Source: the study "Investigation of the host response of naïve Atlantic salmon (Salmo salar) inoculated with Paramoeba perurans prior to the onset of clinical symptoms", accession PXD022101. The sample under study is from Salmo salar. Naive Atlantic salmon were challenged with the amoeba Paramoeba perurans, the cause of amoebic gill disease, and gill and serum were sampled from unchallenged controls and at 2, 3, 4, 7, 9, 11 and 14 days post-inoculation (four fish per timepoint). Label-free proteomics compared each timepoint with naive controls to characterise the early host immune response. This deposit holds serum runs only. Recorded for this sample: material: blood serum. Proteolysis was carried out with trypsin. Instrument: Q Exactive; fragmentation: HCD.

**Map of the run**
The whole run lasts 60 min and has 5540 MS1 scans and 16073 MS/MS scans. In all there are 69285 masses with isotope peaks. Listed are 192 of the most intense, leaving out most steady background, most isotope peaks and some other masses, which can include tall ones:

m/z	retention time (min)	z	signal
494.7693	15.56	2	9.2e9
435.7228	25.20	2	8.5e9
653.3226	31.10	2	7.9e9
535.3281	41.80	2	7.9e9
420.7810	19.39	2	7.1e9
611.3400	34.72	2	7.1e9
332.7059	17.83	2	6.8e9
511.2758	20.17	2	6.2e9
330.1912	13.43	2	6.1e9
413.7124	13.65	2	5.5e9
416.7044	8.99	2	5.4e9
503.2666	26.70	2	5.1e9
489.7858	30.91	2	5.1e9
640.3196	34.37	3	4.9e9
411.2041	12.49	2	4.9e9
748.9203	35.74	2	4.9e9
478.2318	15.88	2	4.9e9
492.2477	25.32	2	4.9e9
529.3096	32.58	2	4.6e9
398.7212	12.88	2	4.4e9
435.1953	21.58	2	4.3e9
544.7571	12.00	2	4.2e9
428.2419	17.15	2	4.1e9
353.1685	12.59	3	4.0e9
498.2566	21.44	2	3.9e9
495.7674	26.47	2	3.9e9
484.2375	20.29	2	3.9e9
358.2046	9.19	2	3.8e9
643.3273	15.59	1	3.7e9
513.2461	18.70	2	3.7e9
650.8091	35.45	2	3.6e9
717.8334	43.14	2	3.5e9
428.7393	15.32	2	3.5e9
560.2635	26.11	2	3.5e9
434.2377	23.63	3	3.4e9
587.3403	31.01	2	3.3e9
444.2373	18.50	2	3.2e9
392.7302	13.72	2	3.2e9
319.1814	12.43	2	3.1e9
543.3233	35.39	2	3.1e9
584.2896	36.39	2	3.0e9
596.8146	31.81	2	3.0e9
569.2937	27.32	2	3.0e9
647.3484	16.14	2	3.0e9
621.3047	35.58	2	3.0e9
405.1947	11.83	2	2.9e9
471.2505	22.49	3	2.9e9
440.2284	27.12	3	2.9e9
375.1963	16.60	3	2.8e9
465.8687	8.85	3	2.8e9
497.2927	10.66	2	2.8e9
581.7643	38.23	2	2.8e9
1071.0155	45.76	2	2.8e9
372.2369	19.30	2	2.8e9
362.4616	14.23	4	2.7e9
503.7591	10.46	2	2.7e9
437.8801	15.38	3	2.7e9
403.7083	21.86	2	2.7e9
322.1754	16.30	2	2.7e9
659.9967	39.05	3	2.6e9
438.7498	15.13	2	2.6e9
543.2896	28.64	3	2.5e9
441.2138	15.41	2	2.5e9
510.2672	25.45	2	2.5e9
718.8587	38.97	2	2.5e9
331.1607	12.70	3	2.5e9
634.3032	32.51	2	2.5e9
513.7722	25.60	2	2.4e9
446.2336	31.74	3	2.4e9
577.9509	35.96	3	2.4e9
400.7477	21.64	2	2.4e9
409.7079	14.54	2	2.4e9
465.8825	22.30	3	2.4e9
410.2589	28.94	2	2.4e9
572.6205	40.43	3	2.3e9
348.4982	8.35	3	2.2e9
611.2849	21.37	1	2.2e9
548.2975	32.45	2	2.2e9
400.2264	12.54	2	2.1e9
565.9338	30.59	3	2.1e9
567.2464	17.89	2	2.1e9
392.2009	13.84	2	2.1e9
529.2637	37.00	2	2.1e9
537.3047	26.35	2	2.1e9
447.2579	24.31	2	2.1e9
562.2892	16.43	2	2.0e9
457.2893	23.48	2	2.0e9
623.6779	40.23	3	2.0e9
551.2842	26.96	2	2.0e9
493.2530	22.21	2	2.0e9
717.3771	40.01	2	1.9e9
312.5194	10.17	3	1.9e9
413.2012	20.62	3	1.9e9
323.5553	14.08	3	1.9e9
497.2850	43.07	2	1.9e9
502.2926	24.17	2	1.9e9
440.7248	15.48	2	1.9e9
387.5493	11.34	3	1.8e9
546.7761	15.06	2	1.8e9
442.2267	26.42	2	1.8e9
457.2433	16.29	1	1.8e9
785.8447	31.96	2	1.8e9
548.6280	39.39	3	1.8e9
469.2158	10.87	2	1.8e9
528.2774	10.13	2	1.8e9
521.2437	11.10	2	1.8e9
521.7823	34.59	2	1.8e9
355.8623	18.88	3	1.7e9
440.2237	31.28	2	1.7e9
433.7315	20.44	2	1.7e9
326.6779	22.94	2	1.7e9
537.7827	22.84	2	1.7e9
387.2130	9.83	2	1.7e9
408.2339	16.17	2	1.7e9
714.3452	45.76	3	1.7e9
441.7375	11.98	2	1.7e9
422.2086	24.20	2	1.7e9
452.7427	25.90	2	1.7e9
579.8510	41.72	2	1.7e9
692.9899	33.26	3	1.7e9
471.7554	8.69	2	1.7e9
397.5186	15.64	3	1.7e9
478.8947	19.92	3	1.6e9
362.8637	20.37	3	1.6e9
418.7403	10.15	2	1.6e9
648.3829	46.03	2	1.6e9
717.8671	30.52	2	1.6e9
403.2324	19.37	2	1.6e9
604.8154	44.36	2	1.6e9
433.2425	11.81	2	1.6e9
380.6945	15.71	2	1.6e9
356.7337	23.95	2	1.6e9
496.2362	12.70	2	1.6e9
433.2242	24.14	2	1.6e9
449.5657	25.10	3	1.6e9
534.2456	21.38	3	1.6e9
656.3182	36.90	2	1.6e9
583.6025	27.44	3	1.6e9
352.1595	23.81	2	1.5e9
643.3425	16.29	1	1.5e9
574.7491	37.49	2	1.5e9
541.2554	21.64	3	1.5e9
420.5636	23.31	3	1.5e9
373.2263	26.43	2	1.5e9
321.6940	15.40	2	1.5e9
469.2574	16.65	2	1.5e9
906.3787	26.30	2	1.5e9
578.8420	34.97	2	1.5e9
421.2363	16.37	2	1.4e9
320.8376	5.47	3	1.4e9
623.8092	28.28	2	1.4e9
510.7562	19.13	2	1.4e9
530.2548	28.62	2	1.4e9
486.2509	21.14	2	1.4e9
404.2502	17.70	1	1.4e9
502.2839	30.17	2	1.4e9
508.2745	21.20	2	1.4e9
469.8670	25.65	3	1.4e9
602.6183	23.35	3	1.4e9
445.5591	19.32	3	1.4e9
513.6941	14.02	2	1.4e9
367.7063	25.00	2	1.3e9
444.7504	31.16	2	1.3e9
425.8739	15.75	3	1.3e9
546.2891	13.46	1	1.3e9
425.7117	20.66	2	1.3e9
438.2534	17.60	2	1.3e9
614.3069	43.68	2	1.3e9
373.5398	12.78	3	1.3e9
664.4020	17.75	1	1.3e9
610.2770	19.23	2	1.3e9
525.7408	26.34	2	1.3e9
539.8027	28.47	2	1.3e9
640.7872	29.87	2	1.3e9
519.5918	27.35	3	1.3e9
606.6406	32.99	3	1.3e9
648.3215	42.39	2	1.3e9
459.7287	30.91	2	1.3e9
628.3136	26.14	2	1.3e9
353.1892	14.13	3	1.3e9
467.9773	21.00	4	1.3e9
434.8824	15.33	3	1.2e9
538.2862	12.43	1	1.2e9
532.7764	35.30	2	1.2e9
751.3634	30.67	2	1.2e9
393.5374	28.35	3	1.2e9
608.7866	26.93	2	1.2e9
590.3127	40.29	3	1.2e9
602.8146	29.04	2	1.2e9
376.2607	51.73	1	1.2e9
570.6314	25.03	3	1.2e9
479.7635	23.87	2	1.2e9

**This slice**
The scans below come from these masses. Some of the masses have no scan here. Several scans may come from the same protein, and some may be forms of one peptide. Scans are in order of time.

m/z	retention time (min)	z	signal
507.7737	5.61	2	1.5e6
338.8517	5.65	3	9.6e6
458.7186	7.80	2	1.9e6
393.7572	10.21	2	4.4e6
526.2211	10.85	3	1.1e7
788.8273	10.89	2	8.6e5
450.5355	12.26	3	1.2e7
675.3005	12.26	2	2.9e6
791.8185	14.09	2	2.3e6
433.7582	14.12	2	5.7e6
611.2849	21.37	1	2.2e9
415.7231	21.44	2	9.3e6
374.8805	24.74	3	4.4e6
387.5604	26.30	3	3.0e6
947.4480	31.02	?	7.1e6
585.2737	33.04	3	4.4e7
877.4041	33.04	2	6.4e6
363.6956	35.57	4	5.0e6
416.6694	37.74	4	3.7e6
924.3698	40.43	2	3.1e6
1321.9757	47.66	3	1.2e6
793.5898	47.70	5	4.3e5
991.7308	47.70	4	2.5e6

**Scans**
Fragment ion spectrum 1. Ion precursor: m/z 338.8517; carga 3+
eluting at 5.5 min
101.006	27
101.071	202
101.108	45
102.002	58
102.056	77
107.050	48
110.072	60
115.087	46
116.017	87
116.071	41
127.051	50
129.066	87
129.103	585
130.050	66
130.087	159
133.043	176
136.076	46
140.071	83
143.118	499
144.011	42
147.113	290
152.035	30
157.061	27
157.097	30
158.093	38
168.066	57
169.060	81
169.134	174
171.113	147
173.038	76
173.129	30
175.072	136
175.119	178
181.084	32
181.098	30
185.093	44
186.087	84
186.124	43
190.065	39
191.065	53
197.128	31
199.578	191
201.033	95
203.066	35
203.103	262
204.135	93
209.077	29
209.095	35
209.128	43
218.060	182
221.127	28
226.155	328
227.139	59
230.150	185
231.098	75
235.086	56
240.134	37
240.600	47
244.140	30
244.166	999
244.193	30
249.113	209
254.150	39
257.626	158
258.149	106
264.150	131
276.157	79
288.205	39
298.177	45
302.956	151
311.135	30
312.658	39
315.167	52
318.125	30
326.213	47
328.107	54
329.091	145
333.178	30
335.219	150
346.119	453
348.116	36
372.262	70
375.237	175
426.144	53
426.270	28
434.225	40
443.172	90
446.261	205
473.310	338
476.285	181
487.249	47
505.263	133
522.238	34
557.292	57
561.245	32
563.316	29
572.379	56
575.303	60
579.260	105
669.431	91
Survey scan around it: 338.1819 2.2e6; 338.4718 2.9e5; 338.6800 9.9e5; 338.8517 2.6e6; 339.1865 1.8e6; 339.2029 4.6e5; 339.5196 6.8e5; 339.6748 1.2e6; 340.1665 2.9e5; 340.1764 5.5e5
Labelled peaks: 244.166 (y(2)) | 129.103 (y(1)-H2O) | 346.119 (b(3)) | 473.310 (y(4)) | 226.155 (y(2)-H2O) | 147.113 (y(1)) | 101.071 (immonium Q) | 218.060 (b(2)) | 133.043 (a(1)) | 130.087 (y(1)-NH3) | 335.219 (y(6)(2+)) | 329.091 (b(3)-NH3) | 669.431 (y(6)) | 443.172 (b(4)) | 372.262 (y(3)) | 227.139 (y(2)-NH3) | 572.379 (y(5)) | 328.107 (b(3)-H2O) | 426.144 (b(4)-NH3) | 326.213 (y(6)-H2O(2+)) | 101.108 (immonium K) | 298.177 (int. PVT) | 190.065 (a(2)) | 333.178 (precursor-NH3(3+)) | 318.125 (a(3)) | 426.270 (int. PVTK)
Sequence: C(cam)GQPVTKPK, confident, 99%
From: Plasminogen (plg, A0A1S3S8H0)

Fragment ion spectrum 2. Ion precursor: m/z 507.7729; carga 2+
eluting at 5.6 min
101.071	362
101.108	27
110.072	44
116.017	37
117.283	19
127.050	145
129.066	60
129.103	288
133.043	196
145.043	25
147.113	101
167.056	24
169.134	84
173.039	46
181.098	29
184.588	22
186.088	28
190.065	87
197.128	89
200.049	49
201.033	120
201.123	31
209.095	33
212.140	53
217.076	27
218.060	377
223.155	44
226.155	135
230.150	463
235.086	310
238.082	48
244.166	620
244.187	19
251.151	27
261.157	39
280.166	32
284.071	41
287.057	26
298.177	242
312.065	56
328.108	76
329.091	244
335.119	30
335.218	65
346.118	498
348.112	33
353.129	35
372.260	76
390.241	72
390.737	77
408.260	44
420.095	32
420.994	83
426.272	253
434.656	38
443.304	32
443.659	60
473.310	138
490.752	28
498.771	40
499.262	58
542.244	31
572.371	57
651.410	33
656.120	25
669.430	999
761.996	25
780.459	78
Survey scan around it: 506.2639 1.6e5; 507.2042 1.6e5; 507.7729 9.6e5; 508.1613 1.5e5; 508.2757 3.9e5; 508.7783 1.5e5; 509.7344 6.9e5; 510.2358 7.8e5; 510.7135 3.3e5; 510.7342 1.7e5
Same neutral mass as scan 1, in a different charge state and at about the same time. The peaks in common include that scan's b(2), b(3), y(1), y(2), y(3), y(4), y(6) and y(6)(2+).
Labelled peaks: 669.430 (y(6)) | 244.166 (y(2)) | 346.118 (b(3)) | 230.150 (int. TK) | 218.060 (b(2)) | 101.071 (immonium Q) | 129.103 (y(1)-H2O) | 426.272 (int. PVTK) | 329.091 (b(3)-NH3) | 298.177 (int. PVT) | 133.043 (a(1)) | 473.310 (y(4)) | 226.155 (y(2)-H2O) | 147.113 (y(1)) | 197.128 (int. PV) | 190.065 (a(2)) | 169.134 (int. PV-CO) | 780.459 (y(7)-NH3) | 390.737 (y(7)-NH3(2+)) | 372.260 (y(3)) | 328.108 (b(3)-H2O) | 390.241 (y(7)-H2O(2+)) | 335.218 (y(6)(2+)) | 499.262 (precursor-NH3(2+)) | 212.140 (int. TK-H2O) | 200.049 (b(2)-H2O) | 498.771 (precursor-H2O(2+)) | 280.166 (int. PVT-H2O) | 201.123 (int. VT) | 542.244 (b(5)) | 186.088 (int. GQ) | 101.108 (immonium K)
Sequence: C(cam)GQPVTKPK, confident, 99%
From: Plasminogen (plg, A0A1S3S8H0)

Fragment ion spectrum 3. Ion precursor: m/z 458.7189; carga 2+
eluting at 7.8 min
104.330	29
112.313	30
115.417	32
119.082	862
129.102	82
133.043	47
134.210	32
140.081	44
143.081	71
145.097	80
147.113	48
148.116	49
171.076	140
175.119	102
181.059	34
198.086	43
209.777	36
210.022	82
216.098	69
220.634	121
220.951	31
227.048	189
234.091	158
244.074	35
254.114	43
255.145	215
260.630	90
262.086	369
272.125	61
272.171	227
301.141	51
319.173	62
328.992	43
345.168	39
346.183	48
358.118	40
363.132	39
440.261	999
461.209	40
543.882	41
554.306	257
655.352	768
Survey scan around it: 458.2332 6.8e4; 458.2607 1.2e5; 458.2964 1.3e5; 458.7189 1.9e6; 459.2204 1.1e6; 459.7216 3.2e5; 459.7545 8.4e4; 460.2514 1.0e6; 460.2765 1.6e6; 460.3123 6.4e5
Labelled peaks: 440.261 (y(4)) | 655.352 (y(6)) | 262.086 (b(2)) | 554.306 (y(5)) | 272.171 (y(2)) | 255.145 (y(2)-NH3) | 234.091 (a(2)) | 220.634 (y(4)(2+)) | 175.119 (y(1)) | 216.098 (int. TN) | 319.173 (y(6)-H2O(2+)) | 133.043 (immonium C(cam)) | 198.086 (int. TN-H2O) | 363.132 (b(3)) | 244.074 (b(2)-H2O)
Sequence: TC(cam)TNPAPR, confident, 99%
From: Complement component C7 (c7b, A0A1S3LH18)

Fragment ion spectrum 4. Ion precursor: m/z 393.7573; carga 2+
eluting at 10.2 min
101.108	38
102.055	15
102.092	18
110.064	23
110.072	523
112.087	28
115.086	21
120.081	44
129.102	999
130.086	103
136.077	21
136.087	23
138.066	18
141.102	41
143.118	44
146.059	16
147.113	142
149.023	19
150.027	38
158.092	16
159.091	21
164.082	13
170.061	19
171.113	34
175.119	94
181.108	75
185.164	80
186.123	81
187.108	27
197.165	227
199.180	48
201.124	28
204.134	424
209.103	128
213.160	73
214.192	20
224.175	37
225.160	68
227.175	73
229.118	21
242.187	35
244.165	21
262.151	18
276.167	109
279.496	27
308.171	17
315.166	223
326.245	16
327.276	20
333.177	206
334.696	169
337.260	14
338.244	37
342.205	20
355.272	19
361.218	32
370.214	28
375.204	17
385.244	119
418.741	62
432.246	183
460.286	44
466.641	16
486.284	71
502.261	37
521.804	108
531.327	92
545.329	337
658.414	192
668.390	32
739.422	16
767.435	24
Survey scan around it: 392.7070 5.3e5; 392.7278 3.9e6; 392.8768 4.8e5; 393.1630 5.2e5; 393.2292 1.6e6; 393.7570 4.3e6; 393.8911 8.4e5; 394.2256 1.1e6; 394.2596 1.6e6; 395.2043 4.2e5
Labelled peaks: 129.102 (y(1)-H2O) | 545.329 (y(5)) | 658.414 (y(6)) | 432.246 (y(4)) | 147.113 (y(1)) | 385.244 (precursor-NH3(2+)) | 130.086 (y(1)-NH3) | 225.160 (b(2)-NH3) | 101.108 (a(1)) | 224.175 (b(2)-H2O) | 338.244 (b(3)-NH3) | 242.187 (b(2)) | 214.192 (a(2)) | 327.276 (a(3)) | 355.272 (b(3)) | 337.260 (b(3)-H2O)
Sequence: KLLPTSK, possible, 55%
From: C2 domain-containing protein 2 (LOC106567954, A0A1S3LQT9), if the peptide is right

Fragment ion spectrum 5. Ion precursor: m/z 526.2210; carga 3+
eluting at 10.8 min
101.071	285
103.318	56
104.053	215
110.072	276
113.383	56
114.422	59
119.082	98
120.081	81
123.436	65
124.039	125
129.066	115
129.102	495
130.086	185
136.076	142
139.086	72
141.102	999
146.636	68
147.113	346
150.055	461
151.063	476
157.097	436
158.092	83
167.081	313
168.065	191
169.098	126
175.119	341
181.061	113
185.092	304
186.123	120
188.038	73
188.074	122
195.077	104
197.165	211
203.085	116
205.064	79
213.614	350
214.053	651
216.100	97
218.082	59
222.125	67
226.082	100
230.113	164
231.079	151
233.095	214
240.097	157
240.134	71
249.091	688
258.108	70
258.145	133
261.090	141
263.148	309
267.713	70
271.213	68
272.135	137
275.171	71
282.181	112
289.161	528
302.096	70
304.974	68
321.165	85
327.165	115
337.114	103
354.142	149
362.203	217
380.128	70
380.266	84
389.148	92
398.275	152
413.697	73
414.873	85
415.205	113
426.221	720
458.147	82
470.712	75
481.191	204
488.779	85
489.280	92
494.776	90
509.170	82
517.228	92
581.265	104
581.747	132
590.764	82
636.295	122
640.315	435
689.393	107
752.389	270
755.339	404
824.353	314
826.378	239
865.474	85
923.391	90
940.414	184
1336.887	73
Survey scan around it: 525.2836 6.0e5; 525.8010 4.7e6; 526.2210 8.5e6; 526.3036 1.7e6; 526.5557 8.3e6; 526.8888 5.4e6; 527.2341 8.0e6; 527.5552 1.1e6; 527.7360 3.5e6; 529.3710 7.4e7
Labelled peaks: 426.221 (y(3)) | 249.091 (b(2)) | 289.161 (y(2)) | 640.315 (y(5)) | 755.339 (y(6)) | 213.614 (y(3)(2+)) | 175.119 (y(1)) | 263.148 (y(4)(2+)) | 185.092 (b(2)-CH4SO) | 101.071 (immonium Q) | 110.072 (immonium H) | 826.378 (y(7)) | 104.053 (immonium M) | 940.414 (y(8)) | 231.079 (b(2)-H2O) | 272.135 (y(2)-NH3) | 389.148 (int. MEQ) | 923.391 (y(8)-NH3) | 158.092 (y(1)-NH3) | 590.764 (y(10)-NH3(2+)) | 509.170 (b(4)) | 470.712 (y(8)(2+)) | 413.697 (y(7)(2+)) | 302.096 (int. ADD) | 380.128 (b(3))
Sequence: TM(ox)MEQNADDVHNR, probable, 85%; alternatively TMM(ox)EQNADDVHNR, unlikely, 15%
Positional isomers that this scan does not fully resolve.
From: a variant or close relative of Apolipoprotein Eb (apoeb, A0A1S3N6Y0)

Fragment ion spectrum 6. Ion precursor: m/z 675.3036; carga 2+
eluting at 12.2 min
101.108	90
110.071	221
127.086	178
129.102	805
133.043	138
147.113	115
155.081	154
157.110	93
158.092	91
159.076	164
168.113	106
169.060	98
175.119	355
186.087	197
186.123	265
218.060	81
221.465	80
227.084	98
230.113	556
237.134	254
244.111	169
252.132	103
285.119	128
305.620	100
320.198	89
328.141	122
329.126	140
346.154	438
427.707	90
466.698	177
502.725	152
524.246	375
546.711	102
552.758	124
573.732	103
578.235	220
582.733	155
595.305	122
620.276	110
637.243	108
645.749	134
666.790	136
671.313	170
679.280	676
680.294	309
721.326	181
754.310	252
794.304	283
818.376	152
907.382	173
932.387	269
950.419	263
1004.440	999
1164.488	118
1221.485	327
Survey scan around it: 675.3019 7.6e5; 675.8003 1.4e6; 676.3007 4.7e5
Labelled peaks: 1004.440 (y(9)) | 679.280 (y(6)) | 346.154 (b(3)) | 175.119 (y(1)) | 1221.485 (y(11)) | 794.304 (y(7)) | 186.123 (b(2)) | 578.235 (y(5)) | 907.382 (y(8)) | 671.313 (b(6)) | 159.076 (int. TG) | 582.733 (y(10)(2+)) | 502.725 (y(9)(2+)) | 329.126 (b(3)-NH3) | 133.043 (immonium C(cam)) | 666.790 (precursor-NH3(2+)) | 328.141 (b(3)-H2O) | 1164.488 (y(10)) | 168.113 (b(2)-H2O) | 573.732 (y(10)-H2O(2+)) | 158.092 (y(1)-NH3) | 101.108 (a(1)) | 218.060 (int. GC(cam))
Sequence: KGC(cam)PLDTGC(cam)GER, probable, 90%
From: Complement component C7 (c7b, A0A1S3LH18)

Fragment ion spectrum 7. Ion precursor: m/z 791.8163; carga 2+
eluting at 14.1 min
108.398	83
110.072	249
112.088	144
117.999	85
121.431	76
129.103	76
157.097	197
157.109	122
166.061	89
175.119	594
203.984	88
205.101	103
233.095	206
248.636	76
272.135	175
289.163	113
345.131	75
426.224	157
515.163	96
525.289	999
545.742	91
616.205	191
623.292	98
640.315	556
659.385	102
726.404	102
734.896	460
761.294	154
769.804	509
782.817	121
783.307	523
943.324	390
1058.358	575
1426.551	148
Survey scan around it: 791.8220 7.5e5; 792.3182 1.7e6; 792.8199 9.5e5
Compared with scan 5, this peptide measures about 5.98 Da heavier. The peaks in common include that scan's y(1), y(2), y(3) and y(5).
Labelled peaks: 525.289 (y(4)) | 175.119 (y(1)) | 1058.358 (b(9)) | 640.315 (y(5)) | 783.307 (precursor-NH3(2+)) | 943.324 (b(8)) | 110.072 (immonium H) | 233.095 (b(2)) | 272.135 (y(2)-NH3) | 426.224 (y(3)) | 112.088 (immonium R-NH3) | 157.109 (y(1)-H2O) | 782.817 (precursor-H2O(2+)) | 289.163 (y(2)) | 205.101 (a(2)) | 623.292 (y(5)-NH3) | 515.163 (b(4))
Sequence: TMMEQNADDVHNR plus a sodium ion in place of a proton (+21.982 Da), site not determined, probable, 90%
From: a variant or close relative of Apolipoprotein Eb (apoeb, A0A1S3N6Y0)

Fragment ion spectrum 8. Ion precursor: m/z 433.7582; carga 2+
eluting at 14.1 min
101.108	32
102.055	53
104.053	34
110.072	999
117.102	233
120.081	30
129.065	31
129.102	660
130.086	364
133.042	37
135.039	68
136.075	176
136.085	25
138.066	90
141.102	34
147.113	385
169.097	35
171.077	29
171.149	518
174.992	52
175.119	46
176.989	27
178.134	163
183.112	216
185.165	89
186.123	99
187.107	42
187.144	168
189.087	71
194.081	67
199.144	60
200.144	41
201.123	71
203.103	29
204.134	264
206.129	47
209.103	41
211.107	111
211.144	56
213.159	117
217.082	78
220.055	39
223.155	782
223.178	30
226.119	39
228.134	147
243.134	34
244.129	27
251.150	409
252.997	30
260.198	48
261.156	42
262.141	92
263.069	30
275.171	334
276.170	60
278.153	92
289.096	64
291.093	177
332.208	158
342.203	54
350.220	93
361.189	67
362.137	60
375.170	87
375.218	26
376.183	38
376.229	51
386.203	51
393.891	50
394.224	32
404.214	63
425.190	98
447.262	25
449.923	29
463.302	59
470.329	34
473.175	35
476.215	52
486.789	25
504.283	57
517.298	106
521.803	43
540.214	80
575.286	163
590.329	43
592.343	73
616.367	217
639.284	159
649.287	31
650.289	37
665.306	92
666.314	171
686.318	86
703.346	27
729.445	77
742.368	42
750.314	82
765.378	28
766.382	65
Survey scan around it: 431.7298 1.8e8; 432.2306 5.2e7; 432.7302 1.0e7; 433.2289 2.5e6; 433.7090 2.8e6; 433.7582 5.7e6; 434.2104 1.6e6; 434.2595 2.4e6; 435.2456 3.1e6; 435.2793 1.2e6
Labelled peaks: 110.072 (immonium H) | 223.155 (a(2)) | 129.102 (y(1)-H2O) | 251.150 (b(2)) | 147.113 (y(1)) | 130.086 (y(1)-NH3) | 275.171 (y(3)) | 204.134 (y(2)) | 616.367 (y(6)) | 332.208 (b(3)-H2O) | 213.159 (int. IV) | 517.298 (y(5)) | 186.123 (y(2)-H2O) | 350.220 (b(3)) | 185.165 (int. IV-CO) | 729.445 (y(7)) | 592.343 (b(5)) | 404.214 (y(4)) | 463.302 (b(4)) | 342.203 (int. VLE) | 102.055 (immonium E) | 386.203 (y(4)-H2O) | 187.107 (y(2)-NH3) | 243.134 (int. LE) | 101.108 (immonium K) | 129.065 (int. AG)
Sequence: HIVLEAGK, confident, 99%
From: Cofilin-2 (COF2, B5X8Y0)

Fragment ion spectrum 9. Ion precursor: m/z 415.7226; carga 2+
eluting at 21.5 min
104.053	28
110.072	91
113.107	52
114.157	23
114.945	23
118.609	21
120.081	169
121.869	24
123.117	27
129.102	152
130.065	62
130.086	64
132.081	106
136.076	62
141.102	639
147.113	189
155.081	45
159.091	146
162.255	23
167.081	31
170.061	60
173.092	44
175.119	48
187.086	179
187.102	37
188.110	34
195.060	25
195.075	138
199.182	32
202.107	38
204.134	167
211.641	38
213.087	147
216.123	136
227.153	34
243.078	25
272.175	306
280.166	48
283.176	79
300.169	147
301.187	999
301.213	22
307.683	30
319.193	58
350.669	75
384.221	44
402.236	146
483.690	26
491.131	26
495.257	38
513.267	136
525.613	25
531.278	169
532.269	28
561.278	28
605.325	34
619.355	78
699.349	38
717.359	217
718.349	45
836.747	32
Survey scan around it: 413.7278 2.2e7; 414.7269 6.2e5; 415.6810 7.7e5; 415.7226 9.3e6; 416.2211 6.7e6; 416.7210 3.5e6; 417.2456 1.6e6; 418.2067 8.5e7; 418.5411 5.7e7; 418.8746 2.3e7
Labelled peaks: 301.187 (y(3)) | 272.175 (a(2)) | 717.359 (y(6)) | 147.113 (y(1)) | 531.278 (y(5)) | 204.134 (y(2)) | 129.102 (y(1)-H2O) | 300.169 (b(2)) | 402.236 (y(4)) | 159.091 (immonium W) | 513.267 (y(5)-H2O) | 283.176 (y(3)-H2O) | 350.669 (y(6)-NH3(2+)) | 130.086 (y(1)-NH3) | 155.081 (int. PG) | 384.221 (y(4)-H2O) | 699.349 (y(6)-H2O)
Sequence: LWETPGK, confident, 99%
From: Complement component C7 (c7b, A0A1S3LH18)

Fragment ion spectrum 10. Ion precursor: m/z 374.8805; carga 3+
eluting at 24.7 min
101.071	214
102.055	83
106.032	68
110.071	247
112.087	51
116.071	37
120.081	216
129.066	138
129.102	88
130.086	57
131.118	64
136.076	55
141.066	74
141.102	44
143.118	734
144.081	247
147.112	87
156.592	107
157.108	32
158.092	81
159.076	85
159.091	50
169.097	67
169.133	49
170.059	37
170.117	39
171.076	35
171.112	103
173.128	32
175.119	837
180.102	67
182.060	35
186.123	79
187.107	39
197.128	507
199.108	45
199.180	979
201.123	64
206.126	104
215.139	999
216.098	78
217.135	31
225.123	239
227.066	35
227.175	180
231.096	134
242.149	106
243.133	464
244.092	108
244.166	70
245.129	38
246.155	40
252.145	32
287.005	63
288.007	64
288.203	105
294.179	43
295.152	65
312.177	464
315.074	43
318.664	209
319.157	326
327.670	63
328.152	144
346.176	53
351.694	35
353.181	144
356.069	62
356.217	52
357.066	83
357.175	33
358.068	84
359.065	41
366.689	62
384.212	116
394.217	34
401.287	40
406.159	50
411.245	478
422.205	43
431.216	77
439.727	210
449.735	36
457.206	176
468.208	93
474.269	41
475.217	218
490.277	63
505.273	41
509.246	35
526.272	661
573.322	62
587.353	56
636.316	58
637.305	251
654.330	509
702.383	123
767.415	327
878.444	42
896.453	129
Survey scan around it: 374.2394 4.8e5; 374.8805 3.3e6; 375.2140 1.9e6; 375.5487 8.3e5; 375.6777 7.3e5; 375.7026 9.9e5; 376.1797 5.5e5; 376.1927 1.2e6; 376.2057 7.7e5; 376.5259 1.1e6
Labelled peaks: none
Sequence: unassigned

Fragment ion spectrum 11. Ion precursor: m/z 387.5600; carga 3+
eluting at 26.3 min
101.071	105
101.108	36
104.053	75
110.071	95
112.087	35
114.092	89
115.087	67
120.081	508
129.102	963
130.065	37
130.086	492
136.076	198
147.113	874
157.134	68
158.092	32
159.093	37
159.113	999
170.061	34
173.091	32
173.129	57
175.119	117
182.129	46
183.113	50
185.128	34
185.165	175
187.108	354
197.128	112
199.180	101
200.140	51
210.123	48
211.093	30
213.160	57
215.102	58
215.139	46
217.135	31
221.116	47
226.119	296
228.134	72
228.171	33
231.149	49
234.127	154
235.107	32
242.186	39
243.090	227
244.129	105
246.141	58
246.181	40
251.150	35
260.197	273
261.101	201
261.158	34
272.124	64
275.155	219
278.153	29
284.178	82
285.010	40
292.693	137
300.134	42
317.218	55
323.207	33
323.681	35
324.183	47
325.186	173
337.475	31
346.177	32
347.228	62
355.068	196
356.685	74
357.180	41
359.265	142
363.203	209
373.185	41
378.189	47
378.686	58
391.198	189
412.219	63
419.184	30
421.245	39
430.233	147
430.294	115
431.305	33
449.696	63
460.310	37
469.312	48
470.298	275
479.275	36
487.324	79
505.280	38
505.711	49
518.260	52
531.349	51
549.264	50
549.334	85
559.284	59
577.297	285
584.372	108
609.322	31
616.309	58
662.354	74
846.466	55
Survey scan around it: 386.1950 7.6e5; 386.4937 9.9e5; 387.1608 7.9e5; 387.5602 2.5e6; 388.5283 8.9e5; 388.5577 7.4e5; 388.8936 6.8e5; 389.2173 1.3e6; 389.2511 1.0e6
Labelled peaks: 159.113 (a(2)) | 129.102 (y(1)-H2O) | 147.113 (y(1)) | 120.081 (immonium F) | 130.086 (y(1)-NH3) | 187.108 (b(2)) | 226.119 (int. PQ) | 577.297 (b(5)) | 470.298 (y(4)-NH3) | 260.197 (y(2)) | 391.198 (int. KDF) | 185.165 (int. VI-CO) | 325.186 (int. PQV) | 430.233 (b(4)) | 359.265 (y(3)) | 292.693 (y(5)(2+)) | 584.372 (y(5)) | 244.129 (int. KD) | 101.071 (immonium Q) | 284.178 (y(5)-NH3(2+)) | 487.324 (y(4)) | 228.134 (int. QV) | 412.219 (b(4)-H2O) | 559.284 (b(5)-H2O) | 213.160 (int. VI) | 846.466 (y(7)) | 200.140 (int. QV-CO) | 469.312 (y(4)-H2O) | 373.185 (int. FPQ) | 242.186 (y(2)-H2O) | 479.275 (y(8)-NH3(2+)) | 101.108 (immonium K) | 228.171 (int. VK)
Sequence: SVKDFPQVIK, confident, 99%
From: Complement component C7 (c7b, A0A1S3LH18)

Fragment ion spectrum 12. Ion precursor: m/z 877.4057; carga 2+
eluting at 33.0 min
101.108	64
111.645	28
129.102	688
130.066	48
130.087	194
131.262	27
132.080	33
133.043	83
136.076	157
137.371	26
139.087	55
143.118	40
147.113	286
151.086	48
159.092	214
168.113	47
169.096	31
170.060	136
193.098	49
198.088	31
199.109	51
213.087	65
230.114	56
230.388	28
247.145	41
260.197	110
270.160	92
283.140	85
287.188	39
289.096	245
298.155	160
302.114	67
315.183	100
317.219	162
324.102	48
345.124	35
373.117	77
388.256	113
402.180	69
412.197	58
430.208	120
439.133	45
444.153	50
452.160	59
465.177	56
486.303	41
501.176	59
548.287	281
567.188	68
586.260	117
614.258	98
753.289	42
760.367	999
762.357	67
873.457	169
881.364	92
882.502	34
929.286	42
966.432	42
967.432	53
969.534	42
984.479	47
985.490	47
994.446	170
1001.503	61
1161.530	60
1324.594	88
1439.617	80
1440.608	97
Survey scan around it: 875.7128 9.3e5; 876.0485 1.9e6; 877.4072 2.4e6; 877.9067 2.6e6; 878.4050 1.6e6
Labelled peaks: 760.367 (y(7)) | 129.102 (y(1)-H2O) | 147.113 (y(1)) | 548.287 (y(5)) | 289.096 (int. C(cam)Q) | 159.092 (immonium W) | 130.087 (y(1)-NH3) | 994.446 (b(7)) | 873.457 (y(8)) | 317.219 (y(3)) | 298.155 (b(2)-NH3) | 136.076 (immonium Y) | 430.208 (b(3)) | 388.256 (y(4)) | 260.197 (y(2)) | 315.183 (b(2)) | 614.258 (int. PDC(cam)AGL) | 1440.608 (y(12) M+1) | 881.364 (b(6)) | 1324.594 (y(11)) | 133.043 (immonium C(cam)) | 1439.617 (y(12)) | 373.117 (int. PDC(cam)) | 402.180 (int. C(cam)QI) | 567.188 (int. DYC(cam)Q) | 302.114 (int. WD) | 213.087 (int. PD) | 101.108 (a(1)) | 1001.503 (y(9)) | 1161.530 (y(10)) | 501.176 (int. PDC(cam)AG) | 452.160 (int. YC(cam)Q) | 412.197 (b(3)-H2O) | 465.177 (int. WDY) | 444.153 (int. PDC(cam)A) | 324.102 (int. YC(cam)) | 985.490 (y(9)-NH3 M+1) | 984.479 (y(9)-NH3) | 287.188 (a(2))
Sequence: KWDYC(cam)QIPDC(cam)AGLK, confident, 99%
From: Plasminogen (plg, A0A1S3S8H0)

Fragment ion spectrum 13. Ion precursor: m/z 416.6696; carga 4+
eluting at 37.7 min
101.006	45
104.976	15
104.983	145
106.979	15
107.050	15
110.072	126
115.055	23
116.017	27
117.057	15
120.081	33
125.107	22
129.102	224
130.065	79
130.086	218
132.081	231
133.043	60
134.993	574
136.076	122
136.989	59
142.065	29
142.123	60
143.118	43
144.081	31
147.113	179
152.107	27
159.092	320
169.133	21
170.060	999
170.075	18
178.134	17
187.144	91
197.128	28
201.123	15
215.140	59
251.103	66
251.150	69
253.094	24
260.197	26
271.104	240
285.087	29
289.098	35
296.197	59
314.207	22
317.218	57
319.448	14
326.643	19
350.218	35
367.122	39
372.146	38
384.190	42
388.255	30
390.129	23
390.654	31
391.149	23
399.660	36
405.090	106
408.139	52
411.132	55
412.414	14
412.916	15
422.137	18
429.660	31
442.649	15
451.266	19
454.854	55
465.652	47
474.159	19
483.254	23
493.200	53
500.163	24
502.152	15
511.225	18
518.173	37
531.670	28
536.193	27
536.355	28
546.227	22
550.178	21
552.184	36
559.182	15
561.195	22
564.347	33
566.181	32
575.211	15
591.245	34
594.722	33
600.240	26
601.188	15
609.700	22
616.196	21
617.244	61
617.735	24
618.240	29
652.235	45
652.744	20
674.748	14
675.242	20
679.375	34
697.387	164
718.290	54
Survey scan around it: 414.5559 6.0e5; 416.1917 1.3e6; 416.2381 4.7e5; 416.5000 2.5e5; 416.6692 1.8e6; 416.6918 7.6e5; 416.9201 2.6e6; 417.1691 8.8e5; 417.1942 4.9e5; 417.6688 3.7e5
Against scan 12, the neutral mass is about 90.15 Da lighter. Shared peaks include that scan's y(1), y(2), y(3) and y(4).
Labelled peaks: 159.092 (immonium W) | 129.102 (y(1)-H2O) | 130.086 (y(1)-NH3) | 147.113 (y(1)) | 136.076 (immonium Y) | 133.043 (immonium C(cam)) | 317.218 (y(3)) | 399.660 (y(7)(2+)) | 591.245 (y(10)-H2O(2+)) | 390.654 (y(7)-H2O(2+)) | 388.255 (y(4)) | 260.197 (y(2)) | 391.149 (y(7)-NH3(2+)) | 511.225 (y(9)-H2O(2+)) | 412.414 (precursor-NH3(4+))
Sequence: WDYC(cam)QIPDC(cam)AGLK + a calcium ion in place of two protons (+37.947 Da) (site open), likely, 75%
From: Plasminogen (plg, A0A1S3S8H0), if the peptide is right

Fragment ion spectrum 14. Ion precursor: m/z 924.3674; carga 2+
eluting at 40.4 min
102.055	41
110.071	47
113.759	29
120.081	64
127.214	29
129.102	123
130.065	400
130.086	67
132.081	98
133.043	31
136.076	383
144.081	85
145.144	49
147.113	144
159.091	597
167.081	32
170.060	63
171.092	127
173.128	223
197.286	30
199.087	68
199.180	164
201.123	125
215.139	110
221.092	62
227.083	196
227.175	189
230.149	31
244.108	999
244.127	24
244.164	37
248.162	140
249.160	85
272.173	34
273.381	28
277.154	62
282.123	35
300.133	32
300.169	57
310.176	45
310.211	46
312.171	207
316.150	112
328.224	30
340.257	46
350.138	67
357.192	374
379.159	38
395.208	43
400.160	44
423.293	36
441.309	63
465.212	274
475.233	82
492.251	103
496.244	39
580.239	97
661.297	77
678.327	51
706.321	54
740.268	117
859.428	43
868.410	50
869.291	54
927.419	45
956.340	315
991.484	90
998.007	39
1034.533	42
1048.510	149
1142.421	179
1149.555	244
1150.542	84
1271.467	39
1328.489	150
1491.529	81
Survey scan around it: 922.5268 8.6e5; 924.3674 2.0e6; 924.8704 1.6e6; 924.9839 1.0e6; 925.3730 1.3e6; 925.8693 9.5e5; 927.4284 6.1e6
Labelled peaks: 244.108 (b(2)) | 159.091 (immonium W) | 136.076 (immonium Y) | 357.192 (b(3)) | 956.340 (y(8)) | 465.212 (y(4)) | 1142.421 (y(9)) | 1328.489 (y(11)) | 147.113 (y(1)) | 248.162 (y(2)) | 129.102 (y(1)-H2O) | 740.268 (y(6)) | 580.239 (y(5)) | 249.160 (int. LY-CO) | 130.086 (y(1)-NH3) | 221.092 (int. YG) | 277.154 (int. LY) | 706.321 (b(6)) | 678.327 (a(6)) | 102.055 (immonium E) | 1271.467 (y(10)) | 230.149 (y(2)-H2O) | 133.043 (immonium C(cam))
Sequence: WGLYGEWSEC(cam)DGC(cam)TK, confident, 99%
From: Complement component C7 (c7b, A0A1S3LH18)

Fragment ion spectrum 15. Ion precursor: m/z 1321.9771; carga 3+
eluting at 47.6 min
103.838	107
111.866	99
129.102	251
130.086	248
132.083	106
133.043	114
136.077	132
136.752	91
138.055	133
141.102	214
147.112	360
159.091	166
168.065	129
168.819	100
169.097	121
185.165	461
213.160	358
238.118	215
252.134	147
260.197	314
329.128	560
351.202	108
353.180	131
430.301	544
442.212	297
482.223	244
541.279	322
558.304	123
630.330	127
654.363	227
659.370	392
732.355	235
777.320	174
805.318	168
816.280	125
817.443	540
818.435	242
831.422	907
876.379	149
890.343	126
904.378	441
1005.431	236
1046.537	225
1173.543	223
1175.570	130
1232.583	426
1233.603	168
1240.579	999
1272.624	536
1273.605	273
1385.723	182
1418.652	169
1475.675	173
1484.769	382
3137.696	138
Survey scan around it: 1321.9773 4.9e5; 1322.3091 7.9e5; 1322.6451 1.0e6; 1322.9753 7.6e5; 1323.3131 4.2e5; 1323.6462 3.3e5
Labelled peaks: 1240.579 (y(24)(2+)) | 831.422 (b(15)-NH3(2+)) | 329.128 (int. PAC(cam)) | 430.301 (y(4)) | 817.443 (y(9)) | 185.165 (a(2)) | 659.370 (y(7)) | 1484.769 (b(13)) | 147.112 (y(1)) | 213.160 (b(2)) | 541.279 (b(5)) | 260.197 (y(2)) | 442.212 (int. LPAC(cam)) | 1273.605 (b(23)(2+)) | 129.102 (y(1)-H2O) | 130.086 (y(1)-NH3) | 482.223 (int. PPGTE) | 732.355 (int. PEKDYV) | 654.363 (b(6)) | 1046.537 (y(11)) | 141.102 (int. PA-CO) | 1385.723 (b(12)) | 159.091 (immonium W) | 252.134 (int. PPG) | 136.077 (immonium Y) | 353.180 (int. PPGT) | 1175.570 (y(12)) | 169.097 (int. PA) | 133.043 (immonium C(cam)) | 351.202 (int. VPPG)
Sequence: VLPAC(cam)LPEKDYVVPPGTEC(cam)YVTGWGETQGTGGDGLLK, probable, 90%
From: Plasminogen (plg, A0A1S3S8H0)

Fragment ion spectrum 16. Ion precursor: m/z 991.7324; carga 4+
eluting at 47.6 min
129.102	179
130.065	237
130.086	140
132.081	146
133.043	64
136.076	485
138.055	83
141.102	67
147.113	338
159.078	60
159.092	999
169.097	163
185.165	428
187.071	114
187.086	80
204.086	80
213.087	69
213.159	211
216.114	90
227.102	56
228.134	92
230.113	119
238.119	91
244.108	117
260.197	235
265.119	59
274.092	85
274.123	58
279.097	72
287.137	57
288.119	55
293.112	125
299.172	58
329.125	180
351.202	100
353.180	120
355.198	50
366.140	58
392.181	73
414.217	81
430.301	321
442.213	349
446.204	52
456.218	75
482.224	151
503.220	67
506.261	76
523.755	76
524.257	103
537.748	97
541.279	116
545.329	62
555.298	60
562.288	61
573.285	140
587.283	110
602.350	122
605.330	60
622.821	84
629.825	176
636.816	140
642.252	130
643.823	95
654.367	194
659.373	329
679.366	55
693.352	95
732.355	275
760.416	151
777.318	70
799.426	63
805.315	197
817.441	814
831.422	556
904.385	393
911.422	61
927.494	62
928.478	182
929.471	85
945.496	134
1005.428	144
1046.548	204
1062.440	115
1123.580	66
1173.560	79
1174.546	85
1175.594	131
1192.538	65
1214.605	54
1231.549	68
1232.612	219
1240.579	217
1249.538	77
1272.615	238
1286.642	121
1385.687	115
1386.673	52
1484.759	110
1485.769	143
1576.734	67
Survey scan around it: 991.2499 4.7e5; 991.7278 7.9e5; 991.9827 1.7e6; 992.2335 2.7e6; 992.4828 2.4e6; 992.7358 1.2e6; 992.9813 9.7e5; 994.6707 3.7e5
Same neutral mass as scan 15, at another charge and at about the same time. Shared peaks include that scan's y(1), y(2), y(4), y(7), y(9), y(11), y(12) and y(24)(2+).
Labelled peaks: 159.092 (immonium W) | 817.441 (y(9)) | 831.422 (b(15)-NH3(2+)) | 136.076 (immonium Y) | 185.165 (a(2)) | 442.213 (int. LPAC(cam)) | 147.113 (y(1)) | 659.373 (y(7)) | 430.301 (y(4)) | 732.355 (int. PEKDYV) | 260.197 (y(2)) | 1232.612 (y(13)) | 1240.579 (y(24)(2+)) | 213.159 (b(2)) | 1046.548 (y(11)) | 654.367 (b(6)) | 928.478 (y(10)-NH3) | 329.125 (int. PAC(cam)) | 129.102 (y(1)-H2O) | 169.097 (int. PA) | 482.224 (int. PPGTE) | 760.416 (y(8)) | 1485.769 (b(13) M+1) | 130.086 (y(1)-NH3) | 945.496 (y(10)) | 1175.594 (y(12)) | 642.252 (int. PPGTEC(cam)) | 602.350 (y(6)) | 1286.642 (b(11)) | 353.180 (int. PPGT) | 230.113 (int. TQ) | 244.108 (int. GW) | 541.279 (b(5)) | 187.071 (int. GE) | 1484.759 (b(13)) | 351.202 (int. VPPG) | 693.352 (b(12)(2+)) | 643.823 (b(11)(2+)) | 216.114 (int. GW-CO) | 506.261 (int. KDYV) | 279.097 (int. DY) | 1231.549 (y(24)-H2O(2+)) | 141.102 (int. PA-CO) | 1123.580 (b(10)) | 133.043 (immonium C(cam)) | 799.426 (y(9)-H2O) | 545.329 (y(5)) | 927.494 (y(10)-H2O) | 911.422 (y(18)-NH3(2+)) | 562.288 (b(10)(2+)) | 159.078 (int. GT) | 274.123 (int. C(cam)L) | 287.137 (int. TQG) | 227.102 (int. PE) | 288.119 (int. GTE) | 1214.605 (y(13)-H2O) | 1386.673 (b(25)-NH3(2+)) | 355.198 (int. PEK)
Sequence: VLPAC(cam)LPEKDYVVPPGTEC(cam)YVTGWGETQGTGGDGLLK, confident, 99%
From: Plasminogen (plg, A0A1S3S8H0)

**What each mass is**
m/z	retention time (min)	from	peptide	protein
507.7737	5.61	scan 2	C(cam)GQPVTKPK	plg
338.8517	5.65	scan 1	C(cam)GQPVTKPK	plg
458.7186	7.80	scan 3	TC(cam)TNPAPR	c7b
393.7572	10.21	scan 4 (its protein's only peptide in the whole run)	KLLPTSK (uncertain)	C2 domain-containing protein 2 (A0A1S3LQT9), if the peptide is right (rests on one peptide)
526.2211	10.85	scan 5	TM(ox)MEQNADDVHNR (site uncertain)	a variant or close relative of apoeb
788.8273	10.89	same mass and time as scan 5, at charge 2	TM(ox)MEQNADDVHNR (site uncertain)	a variant or close relative of apoeb
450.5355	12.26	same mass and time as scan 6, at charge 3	KGC(cam)PLDTGC(cam)GER	c7b
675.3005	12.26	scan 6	KGC(cam)PLDTGC(cam)GER	c7b
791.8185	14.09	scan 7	TMMEQNADDVHNR plus a sodium ion in place of a proton (+21.982 Da), site not determined	a variant or close relative of apoeb
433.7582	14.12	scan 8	HIVLEAGK	COF2
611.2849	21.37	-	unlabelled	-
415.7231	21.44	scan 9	LWETPGK	c7b
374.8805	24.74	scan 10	unlabelled	-
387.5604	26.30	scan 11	SVKDFPQVIK	c7b
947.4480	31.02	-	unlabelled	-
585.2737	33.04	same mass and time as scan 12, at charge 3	KWDYC(cam)QIPDC(cam)AGLK	plg
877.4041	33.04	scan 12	KWDYC(cam)QIPDC(cam)AGLK	plg
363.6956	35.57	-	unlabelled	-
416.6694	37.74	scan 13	WDYC(cam)QIPDC(cam)AGLK and a calcium ion in place of two protons (+37.947 Da), position not fixed by the fragments (uncertain)	plg, if the peptide is right
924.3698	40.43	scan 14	WGLYGEWSEC(cam)DGC(cam)TK	c7b
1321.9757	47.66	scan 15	VLPAC(cam)LPEKDYVVPPGTEC(cam)YVTGWGETQGTGGDGLLK	plg
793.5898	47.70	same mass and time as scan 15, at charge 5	VLPAC(cam)LPEKDYVVPPGTEC(cam)YVTGWGETQGTGGDGLLK	plg
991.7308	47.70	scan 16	VLPAC(cam)LPEKDYVVPPGTEC(cam)YVTGWGETQGTGGDGLLK	plg

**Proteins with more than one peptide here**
- Scans 1, 2, 12, 15 and 16: 3 peptides of Plasminogen (plg, A0A1S3S8H0). These scans cover residues 547-569 and 675-711 of its 805 residues. Scan 13 may belong here too.
- Scans 3, 6, 9, 11 and 14: 5 peptides of Complement component C7 (c7b, A0A1S3LH18). These scans cover residues 32-46, 79-90, 398-407, 511-518 and 694-700 of its 812 residues.